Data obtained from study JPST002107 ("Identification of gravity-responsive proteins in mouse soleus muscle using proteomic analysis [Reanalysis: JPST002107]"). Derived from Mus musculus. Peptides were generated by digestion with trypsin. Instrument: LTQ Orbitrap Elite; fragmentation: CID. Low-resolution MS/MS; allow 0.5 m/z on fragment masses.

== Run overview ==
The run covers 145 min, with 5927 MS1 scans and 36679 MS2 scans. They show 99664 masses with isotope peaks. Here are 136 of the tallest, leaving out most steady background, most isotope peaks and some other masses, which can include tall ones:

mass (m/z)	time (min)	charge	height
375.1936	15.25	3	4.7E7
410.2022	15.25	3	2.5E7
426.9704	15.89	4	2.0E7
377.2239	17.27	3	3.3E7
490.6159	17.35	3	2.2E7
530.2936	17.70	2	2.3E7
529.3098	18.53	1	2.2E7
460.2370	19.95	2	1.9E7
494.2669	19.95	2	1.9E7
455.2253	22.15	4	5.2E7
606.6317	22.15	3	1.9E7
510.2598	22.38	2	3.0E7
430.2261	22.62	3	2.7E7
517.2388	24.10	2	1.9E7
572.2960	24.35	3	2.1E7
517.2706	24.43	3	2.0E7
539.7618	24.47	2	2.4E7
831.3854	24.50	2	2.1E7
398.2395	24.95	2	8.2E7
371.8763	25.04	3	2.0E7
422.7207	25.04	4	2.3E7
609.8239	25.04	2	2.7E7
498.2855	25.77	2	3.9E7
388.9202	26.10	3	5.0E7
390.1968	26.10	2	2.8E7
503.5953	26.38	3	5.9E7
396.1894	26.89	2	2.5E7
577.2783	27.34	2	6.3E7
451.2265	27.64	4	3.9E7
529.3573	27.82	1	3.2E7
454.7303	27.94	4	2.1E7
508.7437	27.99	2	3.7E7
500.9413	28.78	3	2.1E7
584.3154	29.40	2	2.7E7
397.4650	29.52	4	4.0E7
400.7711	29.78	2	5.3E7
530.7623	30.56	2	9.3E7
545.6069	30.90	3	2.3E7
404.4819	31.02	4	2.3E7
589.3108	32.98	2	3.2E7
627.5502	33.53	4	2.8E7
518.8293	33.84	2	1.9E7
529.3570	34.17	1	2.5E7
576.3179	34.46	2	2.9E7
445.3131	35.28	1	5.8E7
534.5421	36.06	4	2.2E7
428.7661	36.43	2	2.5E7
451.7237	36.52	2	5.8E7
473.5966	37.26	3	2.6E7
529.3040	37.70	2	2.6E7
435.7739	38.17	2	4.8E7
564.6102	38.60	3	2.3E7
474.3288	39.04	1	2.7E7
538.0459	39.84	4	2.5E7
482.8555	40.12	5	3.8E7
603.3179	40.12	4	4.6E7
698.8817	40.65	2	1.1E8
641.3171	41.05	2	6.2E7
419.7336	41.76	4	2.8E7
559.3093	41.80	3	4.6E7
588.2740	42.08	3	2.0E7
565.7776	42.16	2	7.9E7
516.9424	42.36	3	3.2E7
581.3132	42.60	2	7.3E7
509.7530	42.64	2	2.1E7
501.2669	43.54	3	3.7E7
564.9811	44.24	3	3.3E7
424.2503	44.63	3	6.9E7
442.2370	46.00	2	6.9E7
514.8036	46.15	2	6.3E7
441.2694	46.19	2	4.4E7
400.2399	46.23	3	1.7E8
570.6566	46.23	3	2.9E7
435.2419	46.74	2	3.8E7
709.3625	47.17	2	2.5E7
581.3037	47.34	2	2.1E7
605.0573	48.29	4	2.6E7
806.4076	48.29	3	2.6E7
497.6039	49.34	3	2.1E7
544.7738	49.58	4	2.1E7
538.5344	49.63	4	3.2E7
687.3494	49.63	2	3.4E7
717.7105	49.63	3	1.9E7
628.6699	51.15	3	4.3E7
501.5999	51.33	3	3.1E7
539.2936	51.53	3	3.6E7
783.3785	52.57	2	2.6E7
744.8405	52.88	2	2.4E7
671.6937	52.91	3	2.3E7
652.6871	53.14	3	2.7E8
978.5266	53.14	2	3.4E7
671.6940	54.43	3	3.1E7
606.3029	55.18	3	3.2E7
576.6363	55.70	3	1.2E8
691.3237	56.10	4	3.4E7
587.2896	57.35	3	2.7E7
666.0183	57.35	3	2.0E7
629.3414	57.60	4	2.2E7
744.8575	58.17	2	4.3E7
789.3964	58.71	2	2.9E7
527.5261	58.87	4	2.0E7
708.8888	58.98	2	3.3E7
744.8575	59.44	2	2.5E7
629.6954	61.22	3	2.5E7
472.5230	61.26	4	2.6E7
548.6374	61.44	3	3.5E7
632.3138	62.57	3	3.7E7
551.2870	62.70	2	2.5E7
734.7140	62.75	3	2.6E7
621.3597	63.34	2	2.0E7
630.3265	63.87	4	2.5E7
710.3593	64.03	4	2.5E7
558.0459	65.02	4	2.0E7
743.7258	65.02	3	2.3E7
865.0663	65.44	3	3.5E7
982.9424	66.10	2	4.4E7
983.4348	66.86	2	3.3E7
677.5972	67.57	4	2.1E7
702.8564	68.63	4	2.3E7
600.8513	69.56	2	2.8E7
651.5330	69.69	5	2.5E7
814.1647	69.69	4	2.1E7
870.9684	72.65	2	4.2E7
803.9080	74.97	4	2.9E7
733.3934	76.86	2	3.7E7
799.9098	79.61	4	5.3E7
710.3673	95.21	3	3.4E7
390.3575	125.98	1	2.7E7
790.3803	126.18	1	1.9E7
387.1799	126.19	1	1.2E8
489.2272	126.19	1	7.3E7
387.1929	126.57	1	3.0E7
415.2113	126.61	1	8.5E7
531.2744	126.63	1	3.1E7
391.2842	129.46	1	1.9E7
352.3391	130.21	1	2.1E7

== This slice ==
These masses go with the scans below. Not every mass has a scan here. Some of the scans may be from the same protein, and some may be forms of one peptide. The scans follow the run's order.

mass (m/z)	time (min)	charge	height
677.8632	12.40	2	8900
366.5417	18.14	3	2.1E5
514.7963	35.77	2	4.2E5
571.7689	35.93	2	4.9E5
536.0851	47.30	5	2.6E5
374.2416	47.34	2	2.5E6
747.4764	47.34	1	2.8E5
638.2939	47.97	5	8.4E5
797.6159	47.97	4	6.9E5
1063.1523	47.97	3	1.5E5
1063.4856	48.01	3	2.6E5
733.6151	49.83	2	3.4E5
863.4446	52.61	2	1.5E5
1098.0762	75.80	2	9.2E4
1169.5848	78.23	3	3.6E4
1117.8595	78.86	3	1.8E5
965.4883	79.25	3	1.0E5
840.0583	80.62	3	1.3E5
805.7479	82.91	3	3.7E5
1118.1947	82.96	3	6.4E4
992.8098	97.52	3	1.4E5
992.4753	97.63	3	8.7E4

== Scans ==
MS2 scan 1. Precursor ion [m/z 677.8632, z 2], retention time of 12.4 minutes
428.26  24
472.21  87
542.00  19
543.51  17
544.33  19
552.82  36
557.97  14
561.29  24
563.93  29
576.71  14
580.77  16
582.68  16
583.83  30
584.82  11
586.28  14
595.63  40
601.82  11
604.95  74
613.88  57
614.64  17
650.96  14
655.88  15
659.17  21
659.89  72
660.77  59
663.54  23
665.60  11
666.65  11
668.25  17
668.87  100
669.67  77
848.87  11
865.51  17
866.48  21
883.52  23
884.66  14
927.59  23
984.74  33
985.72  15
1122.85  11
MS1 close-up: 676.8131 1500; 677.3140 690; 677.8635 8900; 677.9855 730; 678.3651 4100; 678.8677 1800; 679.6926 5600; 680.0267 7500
Peptide: SRIDQAQKH[Carbamidomethyl]SK
Match confidence: 25%
Peak assignments:
428.26 → y3
472.21 → b4
604.95 → b10^2
668.87 → precursor-H2O^2
865.51 → y7-H2O
866.48 → y7-NH3
883.52 → y7
884.66 → y7 isotope
927.59 → b8

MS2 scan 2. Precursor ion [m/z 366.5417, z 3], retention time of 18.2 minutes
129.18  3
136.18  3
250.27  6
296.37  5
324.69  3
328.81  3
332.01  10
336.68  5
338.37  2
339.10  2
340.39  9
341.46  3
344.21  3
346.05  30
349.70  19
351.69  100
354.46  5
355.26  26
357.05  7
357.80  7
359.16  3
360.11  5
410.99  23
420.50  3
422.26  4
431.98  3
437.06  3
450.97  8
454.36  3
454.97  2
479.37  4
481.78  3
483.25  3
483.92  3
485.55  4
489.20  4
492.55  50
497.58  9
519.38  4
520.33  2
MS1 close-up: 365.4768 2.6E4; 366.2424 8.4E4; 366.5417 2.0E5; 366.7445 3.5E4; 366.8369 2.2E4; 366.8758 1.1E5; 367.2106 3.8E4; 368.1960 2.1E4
Peptide: unassigned

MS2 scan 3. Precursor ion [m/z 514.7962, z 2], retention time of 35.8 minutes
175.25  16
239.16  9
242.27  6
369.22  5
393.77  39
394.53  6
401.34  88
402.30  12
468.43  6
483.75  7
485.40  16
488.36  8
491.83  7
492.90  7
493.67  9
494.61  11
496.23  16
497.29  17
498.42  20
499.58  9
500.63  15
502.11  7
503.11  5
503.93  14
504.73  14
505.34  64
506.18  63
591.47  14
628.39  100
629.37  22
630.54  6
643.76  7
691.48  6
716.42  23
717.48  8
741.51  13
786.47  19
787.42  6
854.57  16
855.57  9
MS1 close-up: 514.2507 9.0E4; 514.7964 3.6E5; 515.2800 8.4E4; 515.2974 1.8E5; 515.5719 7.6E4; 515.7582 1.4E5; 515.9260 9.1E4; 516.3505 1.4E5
Peptide: [Carbamyl]-EDLARLLR
Match confidence: 30%
Peak assignments:
175.25 → y1
401.34 → y3
402.30 → y3 isotope
505.34 → precursor-H2O^2
628.39 → b5 or y5
741.51 → b6 or y6
854.57 → b7
855.57 → b7 isotope

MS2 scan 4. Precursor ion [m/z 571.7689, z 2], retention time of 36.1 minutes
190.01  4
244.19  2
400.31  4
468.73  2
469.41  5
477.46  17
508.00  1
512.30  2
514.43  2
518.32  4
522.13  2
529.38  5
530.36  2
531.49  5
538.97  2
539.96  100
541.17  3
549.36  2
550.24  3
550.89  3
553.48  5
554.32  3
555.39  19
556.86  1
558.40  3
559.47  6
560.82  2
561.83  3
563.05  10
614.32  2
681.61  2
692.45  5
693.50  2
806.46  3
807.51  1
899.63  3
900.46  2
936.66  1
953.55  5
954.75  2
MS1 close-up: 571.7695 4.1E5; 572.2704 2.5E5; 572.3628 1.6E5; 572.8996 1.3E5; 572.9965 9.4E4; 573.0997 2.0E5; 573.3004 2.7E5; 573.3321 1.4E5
Peptide: [Acetyl]-M[Oxidation]FNYERPK
Match confidence: 99%
Peak assignments:
190.01 → b1
244.19 → y2
400.31 → y3
477.46 → y7^2
529.38 → y4
530.36 → y4 isotope
563.05 → precursor-H2O^2
614.32 → b4
692.45 → y5
693.50 → y5 isotope
806.46 → y6
807.51 → y6 isotope
953.55 → y7

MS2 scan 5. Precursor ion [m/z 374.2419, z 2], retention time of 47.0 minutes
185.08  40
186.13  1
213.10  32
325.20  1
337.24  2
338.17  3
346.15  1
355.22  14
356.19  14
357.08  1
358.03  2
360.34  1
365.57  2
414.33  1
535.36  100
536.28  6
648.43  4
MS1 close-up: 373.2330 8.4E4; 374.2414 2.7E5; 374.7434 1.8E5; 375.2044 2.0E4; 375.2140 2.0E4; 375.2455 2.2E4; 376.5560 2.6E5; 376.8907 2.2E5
Peptide: IVAAFVK
Match confidence: 85%
Peak assignments:
185.08 → a2
213.10 → b2
337.24 → b4-H2O
338.17 → b4-NH3
355.22 → b4
535.36 → y5
536.28 → y5 isotope

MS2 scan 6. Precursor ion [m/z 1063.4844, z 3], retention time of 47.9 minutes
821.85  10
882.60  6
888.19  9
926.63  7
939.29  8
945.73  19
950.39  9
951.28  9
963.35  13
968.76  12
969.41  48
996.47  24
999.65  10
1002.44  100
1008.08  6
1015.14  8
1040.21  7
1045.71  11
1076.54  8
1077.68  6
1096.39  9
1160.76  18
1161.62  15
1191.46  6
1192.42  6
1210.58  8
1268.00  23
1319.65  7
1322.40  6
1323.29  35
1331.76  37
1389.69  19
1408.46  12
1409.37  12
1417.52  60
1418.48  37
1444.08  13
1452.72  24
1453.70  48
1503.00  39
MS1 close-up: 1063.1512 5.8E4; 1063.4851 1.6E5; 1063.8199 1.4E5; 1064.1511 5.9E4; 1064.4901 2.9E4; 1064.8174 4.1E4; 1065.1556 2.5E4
Peptide: AIVAGDQN[Deamidated]VEYKGTVWHKDC[Carbamidomethyl]FTC[Carbamidomethyl]SNC[Carbamidomethyl]K
Match confidence: 65%
Lower-ranked matches: AIVAGDQ[Deamidated]NVEYKGTVWHKDC[Carbamidomethyl]FTC[Carbamidomethyl]SNC[Carbamidomethyl]K (confidence 15%)
Peak assignments (top candidate):
821.85 → y12^2
888.19 → y21^3
945.73 → y23^3
950.39 → y15^2
969.41 → y24^3
999.65 → b18^2
1002.44 → y25^3
1076.54 → y8
1077.68 → y8 isotope
1096.39 → y17^2
1160.76 → y18^2
1191.46 → y9
1268.00 → y20^2
1319.65 → y10
1331.76 → y21^2
1417.52 → y23^2
1444.08 → y24-H2O^2
1503.00 → y25^2

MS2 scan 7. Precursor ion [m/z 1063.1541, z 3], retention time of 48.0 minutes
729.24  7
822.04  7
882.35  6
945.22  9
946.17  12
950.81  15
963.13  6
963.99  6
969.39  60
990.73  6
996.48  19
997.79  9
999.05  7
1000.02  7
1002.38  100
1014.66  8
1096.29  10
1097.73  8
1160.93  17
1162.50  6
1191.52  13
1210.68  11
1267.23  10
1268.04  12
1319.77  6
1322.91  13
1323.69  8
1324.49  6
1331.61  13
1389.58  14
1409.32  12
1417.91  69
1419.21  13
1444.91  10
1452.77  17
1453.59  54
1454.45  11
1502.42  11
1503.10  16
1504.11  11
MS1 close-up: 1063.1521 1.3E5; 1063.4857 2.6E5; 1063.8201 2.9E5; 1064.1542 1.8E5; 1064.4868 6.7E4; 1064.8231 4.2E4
Peptide: AIVAGDQNVEYKGTVWHKDC[Carbamidomethyl]FTC[Carbamidomethyl]SNC[Carbamidomethyl]K
Match confidence: 90%
Peak assignments:
822.04 → y12^2
945.22 → y23^3
950.81 → y15^2
999.05 → b18^2
1014.66 → y16^2 or b26^3
1096.29 → y17^2
1160.93 → y18^2
1191.52 → y9
1267.23 → y20^2
1452.77 → y24^2
1502.42 → y25^2

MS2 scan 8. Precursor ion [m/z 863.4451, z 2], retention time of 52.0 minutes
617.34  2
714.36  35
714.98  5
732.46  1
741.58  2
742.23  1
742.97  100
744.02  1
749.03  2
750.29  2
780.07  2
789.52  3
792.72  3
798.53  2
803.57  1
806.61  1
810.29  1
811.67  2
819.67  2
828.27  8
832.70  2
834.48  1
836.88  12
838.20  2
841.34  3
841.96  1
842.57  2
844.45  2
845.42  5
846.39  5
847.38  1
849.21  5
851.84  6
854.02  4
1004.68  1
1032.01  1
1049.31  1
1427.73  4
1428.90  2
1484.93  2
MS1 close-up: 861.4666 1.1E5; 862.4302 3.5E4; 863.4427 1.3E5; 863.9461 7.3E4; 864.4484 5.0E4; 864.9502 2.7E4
Peptide: unidentified

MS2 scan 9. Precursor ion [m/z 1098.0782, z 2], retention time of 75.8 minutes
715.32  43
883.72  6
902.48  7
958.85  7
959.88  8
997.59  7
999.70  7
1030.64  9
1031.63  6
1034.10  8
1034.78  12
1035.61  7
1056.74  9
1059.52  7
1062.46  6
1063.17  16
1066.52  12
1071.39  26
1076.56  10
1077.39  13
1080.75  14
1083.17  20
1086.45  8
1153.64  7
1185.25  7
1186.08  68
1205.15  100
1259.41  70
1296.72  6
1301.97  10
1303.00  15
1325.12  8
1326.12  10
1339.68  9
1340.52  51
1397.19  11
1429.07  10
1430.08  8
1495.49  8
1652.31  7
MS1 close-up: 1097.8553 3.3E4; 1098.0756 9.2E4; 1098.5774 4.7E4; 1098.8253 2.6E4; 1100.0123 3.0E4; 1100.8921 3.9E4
Peptide: IAKDEGANAFFKGAWSNVLR with an M+1 precursor
Match confidence: 60%
Peak assignments:
902.48 → y8
999.70 → b10-H2O
1030.64 → y9
1031.63 → y9 isotope

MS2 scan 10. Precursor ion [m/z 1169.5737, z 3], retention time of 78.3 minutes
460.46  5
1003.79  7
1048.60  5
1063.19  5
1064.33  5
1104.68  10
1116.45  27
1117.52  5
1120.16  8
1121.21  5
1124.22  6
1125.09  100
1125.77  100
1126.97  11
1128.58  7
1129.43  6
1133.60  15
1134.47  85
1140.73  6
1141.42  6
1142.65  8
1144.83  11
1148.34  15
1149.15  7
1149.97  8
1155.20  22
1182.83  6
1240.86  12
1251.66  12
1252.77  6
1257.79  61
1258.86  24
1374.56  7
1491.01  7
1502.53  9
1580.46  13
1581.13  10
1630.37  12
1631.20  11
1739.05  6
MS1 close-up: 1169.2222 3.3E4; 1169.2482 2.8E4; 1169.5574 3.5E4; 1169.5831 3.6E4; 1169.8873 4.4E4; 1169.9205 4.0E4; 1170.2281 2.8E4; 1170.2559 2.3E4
Peptide: VFLKGDELQN[Deamidated]IPGEQVTEEQFTDEQGNIVTK
Match confidence: 35%
Lower-ranked matches: VFLKGDELQNIPGEQ[Deamidated]VTEEQFTDEQGNIVTK (confidence 25%); VFLKGDELQ[Deamidated]NIPGEQVTEEQFTDEQGNIVTK (confidence 10%); VFLKGDELQNIPGEQVTEEQ[Deamidated]FTDEQGNIVTK (confidence 10%)
Peak assignments (top candidate):
460.46 → y4
1003.79 → y9
1104.68 → y10
1116.45 → y20-H2O^2
1125.09 → y20^2
1240.86 → b11-H2O
1251.66 → y11
1491.01 → y13-H2O
1581.13 → b28^2
1630.37 → b29^2
1739.05 → y15

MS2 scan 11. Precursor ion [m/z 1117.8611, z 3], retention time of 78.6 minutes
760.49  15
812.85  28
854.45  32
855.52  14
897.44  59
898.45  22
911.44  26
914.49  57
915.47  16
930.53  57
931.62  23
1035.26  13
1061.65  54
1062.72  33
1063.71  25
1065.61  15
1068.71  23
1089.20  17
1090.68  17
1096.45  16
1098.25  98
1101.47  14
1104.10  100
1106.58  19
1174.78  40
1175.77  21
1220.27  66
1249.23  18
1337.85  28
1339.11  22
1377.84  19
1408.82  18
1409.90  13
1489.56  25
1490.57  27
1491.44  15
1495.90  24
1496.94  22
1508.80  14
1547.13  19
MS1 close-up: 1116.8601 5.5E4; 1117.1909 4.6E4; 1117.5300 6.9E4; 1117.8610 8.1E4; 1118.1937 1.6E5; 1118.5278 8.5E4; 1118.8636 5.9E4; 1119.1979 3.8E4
Peptide: not identified

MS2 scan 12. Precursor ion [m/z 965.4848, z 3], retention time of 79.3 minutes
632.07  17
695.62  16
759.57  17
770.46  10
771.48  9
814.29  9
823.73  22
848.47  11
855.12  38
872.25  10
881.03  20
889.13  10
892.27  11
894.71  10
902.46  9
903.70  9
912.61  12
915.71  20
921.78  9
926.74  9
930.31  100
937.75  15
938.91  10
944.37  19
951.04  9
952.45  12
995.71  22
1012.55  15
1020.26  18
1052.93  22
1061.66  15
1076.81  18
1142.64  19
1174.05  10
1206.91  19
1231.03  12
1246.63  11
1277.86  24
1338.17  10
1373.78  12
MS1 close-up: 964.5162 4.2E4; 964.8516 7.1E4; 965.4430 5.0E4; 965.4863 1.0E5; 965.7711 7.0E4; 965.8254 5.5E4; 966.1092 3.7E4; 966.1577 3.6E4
Peptide: LVQAAQ[Deamidated]MLQSDPYSVPARDYLIDGSR
Match confidence: 50%
Lower-ranked matches: LVQAAQMLQ[Deamidated]SDPYSVPARDYLIDGSR (confidence 10%); LVQ[Deamidated]AAQMLQSDPYSVPARDYLIDGSR (confidence 5%)
Peak assignments (top candidate):
855.12 → y15^2
912.61 → y16^2
1020.26 → y18^2
1076.81 → y19^2
1206.91 → y21^2
1231.03 → b22^2
1277.86 → y23^2

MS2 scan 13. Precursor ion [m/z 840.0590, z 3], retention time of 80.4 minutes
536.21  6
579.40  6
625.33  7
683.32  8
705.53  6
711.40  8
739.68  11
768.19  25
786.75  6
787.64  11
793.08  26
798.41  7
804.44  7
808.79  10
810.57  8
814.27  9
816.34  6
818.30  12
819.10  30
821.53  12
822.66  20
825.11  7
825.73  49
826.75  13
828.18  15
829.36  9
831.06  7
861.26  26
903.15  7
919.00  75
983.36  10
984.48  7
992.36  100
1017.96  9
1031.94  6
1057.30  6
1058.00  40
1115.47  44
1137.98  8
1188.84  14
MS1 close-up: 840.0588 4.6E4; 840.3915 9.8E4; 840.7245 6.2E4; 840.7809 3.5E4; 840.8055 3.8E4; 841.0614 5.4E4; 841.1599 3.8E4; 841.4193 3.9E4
Peptide: AAFDMFDADGGGDISVKELGTVM[Oxidation]R
Match confidence: 99%
Peak assignments:
536.21 → b5
579.40 → y5
683.32 → b6
705.53 → y20^3
739.68 → y14^2
768.19 → y15^2
793.08 → y22^3
798.41 → b7
804.44 → y7-NH3
821.53 → y7
825.73 → y16^2
861.26 → y17^2
992.36 → y19^2
1058.00 → y20^2
1115.47 → y21^2
1188.84 → y22^2

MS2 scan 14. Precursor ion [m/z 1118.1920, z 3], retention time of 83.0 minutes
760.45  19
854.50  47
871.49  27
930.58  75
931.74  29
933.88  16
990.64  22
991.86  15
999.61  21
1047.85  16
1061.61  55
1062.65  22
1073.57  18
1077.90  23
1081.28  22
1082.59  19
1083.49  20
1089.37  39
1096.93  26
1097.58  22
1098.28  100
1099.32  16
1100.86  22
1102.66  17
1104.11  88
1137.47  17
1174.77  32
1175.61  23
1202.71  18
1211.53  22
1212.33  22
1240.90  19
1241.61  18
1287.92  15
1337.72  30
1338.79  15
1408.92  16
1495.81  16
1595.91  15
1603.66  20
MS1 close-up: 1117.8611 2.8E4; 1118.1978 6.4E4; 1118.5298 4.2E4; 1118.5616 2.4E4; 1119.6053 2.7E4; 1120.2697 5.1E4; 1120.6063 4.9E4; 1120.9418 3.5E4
Peptide: QREEQAEPDGTEDADK[Carboxymethyl]SAYLMGLNSADLLK
Match confidence: 30%
Peak assignments:
760.45 → y7
854.50 → b7-NH3
871.49 → b7
930.58 → y9
931.74 → y9 isotope
999.61 → b18-H2O^2
1061.61 → y10
1062.65 → y10 isotope
1083.49 → b9
1098.28 → y20-H2O^2
1174.77 → y11
1175.61 → y11 isotope
1240.90 → b22^2
1241.61 → b11 or y23^2
1337.72 → y12
1338.79 → y12 isotope
1408.92 → y13
1495.81 → y14
1603.66 → b29^2 or y29-H2O^2

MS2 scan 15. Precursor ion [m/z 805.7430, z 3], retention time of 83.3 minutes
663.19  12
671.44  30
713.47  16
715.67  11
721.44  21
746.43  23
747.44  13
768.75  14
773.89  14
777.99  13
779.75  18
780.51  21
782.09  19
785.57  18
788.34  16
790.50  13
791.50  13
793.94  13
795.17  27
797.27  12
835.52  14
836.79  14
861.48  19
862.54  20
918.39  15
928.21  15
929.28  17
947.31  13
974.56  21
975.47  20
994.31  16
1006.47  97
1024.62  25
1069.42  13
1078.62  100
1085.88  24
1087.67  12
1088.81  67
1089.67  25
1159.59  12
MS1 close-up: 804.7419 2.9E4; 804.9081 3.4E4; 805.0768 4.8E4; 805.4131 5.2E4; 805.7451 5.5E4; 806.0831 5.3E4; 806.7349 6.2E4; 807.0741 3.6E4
Peptide: RQN[Deamidated]KDLMELQALIDSHFEAR
Match confidence: 25%
Lower-ranked matches: RQ[Deamidated]NKDLMELQALIDSHFEAR (confidence 10%); RQNKDLMELQ[Deamidated]ALIDSHFEAR (confidence 10%)
Peak assignments (top candidate):
721.44 → b12^2
746.43 → y6
747.44 → y6 isotope
777.99 → b13^2
835.52 → b14^2
861.48 → y7
974.56 → y8
1085.88 → b18^2
1087.67 → y9

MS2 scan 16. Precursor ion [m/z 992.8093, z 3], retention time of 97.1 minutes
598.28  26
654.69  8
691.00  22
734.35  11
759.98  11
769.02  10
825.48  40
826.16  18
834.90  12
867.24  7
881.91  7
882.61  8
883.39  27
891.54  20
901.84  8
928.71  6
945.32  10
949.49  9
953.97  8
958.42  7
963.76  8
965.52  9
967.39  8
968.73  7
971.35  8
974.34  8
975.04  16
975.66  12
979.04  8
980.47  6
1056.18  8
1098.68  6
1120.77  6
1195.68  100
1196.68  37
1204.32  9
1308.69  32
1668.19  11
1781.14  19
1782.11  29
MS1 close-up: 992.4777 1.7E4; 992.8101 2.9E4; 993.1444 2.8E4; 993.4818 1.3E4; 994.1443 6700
Peptide: VTATYNQSPASFLSSILPSQPDYC[Carbamidomethyl]NSK with an M+1 precursor
Match confidence: 50%
Peak assignments:
598.28 → y10^2
691.00 → b13^2
734.35 → b14^2
769.02 → b15-H2O^2
825.48 → b16-H2O^2
834.90 → b16^2
883.39 → y7
928.71 → y16^2
974.34 → b19-H2O^2
1056.18 → y19^2
1098.68 → y9
1120.77 → b11
1195.68 → y10
1196.68 → y10 isotope
1308.69 → y11
1668.19 → b16
1781.14 → b17

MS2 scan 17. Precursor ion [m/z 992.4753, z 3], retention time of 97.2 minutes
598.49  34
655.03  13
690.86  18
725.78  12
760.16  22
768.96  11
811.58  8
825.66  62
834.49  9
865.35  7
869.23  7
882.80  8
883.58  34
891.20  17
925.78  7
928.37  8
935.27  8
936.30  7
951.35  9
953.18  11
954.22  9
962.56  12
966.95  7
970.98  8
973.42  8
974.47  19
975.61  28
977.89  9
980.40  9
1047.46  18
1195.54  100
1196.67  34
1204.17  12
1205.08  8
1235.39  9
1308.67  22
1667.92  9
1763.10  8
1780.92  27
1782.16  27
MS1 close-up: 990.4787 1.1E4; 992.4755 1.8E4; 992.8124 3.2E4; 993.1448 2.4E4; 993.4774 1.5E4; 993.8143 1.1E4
Peptide: VTATYNQSPASFLSSILPSQPDYC[Carbamidomethyl]NSK
Match confidence: 60%
Peak assignments:
598.49 → y10^2
655.03 → y11^2
690.86 → b13^2
768.96 → b15-H2O^2
825.66 → b16-H2O^2
834.49 → b16^2
883.58 → y7
891.20 → b17^2
928.37 → y16^2
962.56 → b9
1195.54 → y10
1196.67 → y10 isotope
1308.67 → y11
1667.92 → b16
1763.10 → b17-H2O
1780.92 → b17

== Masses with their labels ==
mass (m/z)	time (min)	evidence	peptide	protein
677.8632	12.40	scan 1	SRIDQAQKH[Carbamidomethyl]SK (only a guess)	Tnnt3, if the peptide is right
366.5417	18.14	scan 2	unlabelled	-
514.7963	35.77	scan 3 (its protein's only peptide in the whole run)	[Carbamyl]-EDLARLLR (only a guess)	KRT1 of Homo sapiens (or a close relative), a contaminant, if the peptide is right (rests on one peptide)
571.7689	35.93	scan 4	[Acetyl]-M[Oxidation]FNYERPK	Myot
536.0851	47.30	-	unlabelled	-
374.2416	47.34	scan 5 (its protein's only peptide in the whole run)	IVAAFVK	Medium-chain acyl-CoA ligase ACSF2, mitochondrial (Q7TQ05) (rests on one peptide)
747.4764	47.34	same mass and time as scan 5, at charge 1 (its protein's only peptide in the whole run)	IVAAFVK	Medium-chain acyl-CoA ligase ACSF2, mitochondrial (Q7TQ05) (rests on one peptide)
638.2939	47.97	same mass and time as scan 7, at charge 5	AIVAGDQNVEYKGTVWHKDC[Carbamidomethyl]FTC[Carbamidomethyl]SNC[Carbamidomethyl]K	Fhl1
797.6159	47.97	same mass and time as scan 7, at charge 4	AIVAGDQNVEYKGTVWHKDC[Carbamidomethyl]FTC[Carbamidomethyl]SNC[Carbamidomethyl]K	Fhl1
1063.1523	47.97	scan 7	AIVAGDQNVEYKGTVWHKDC[Carbamidomethyl]FTC[Carbamidomethyl]SNC[Carbamidomethyl]K	Fhl1
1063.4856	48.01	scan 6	AIVAGDQN[Deamidated]VEYKGTVWHKDC[Carbamidomethyl]FTC[Carbamidomethyl]SNC[Carbamidomethyl]K (uncertain)	Fhl1, if the peptide is right
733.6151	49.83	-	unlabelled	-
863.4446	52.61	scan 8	unlabelled	-
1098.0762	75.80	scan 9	IAKDEGANAFFKGAWSNVLR with an M+1 precursor (uncertain)	Slc25a4, if the peptide is right
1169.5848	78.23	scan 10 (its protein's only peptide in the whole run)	VFLKGDELQN[Deamidated]IPGEQVTEEQFTDEQGNIVTK (site uncertain)	Ank1 (rests on one peptide)
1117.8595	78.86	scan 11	unlabelled	-
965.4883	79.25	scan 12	LVQAAQ[Deamidated]MLQSDPYSVPARDYLIDGSR (uncertain)	Vcl, if the peptide is right
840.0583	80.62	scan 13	AAFDMFDADGGGDISVKELGTVM[Oxidation]R	Tnnc2
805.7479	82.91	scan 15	RQN[Deamidated]KDLMELQALIDSHFEAR (only a guess)	Tnnt3, if the peptide is right
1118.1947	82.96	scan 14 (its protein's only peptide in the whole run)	QREEQAEPDGTEDADK[Carboxymethyl]SAYLMGLNSADLLK (only a guess)	Myh6, if the peptide is right (rests on one peptide)
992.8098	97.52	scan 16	VTATYNQSPASFLSSILPSQPDYC[Carbamidomethyl]NSK with an M+1 precursor (uncertain)	Myot, if the peptide is right
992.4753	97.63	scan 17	VTATYNQSPASFLSSILPSQPDYC[Carbamidomethyl]NSK (uncertain)	Myot, if the peptide is right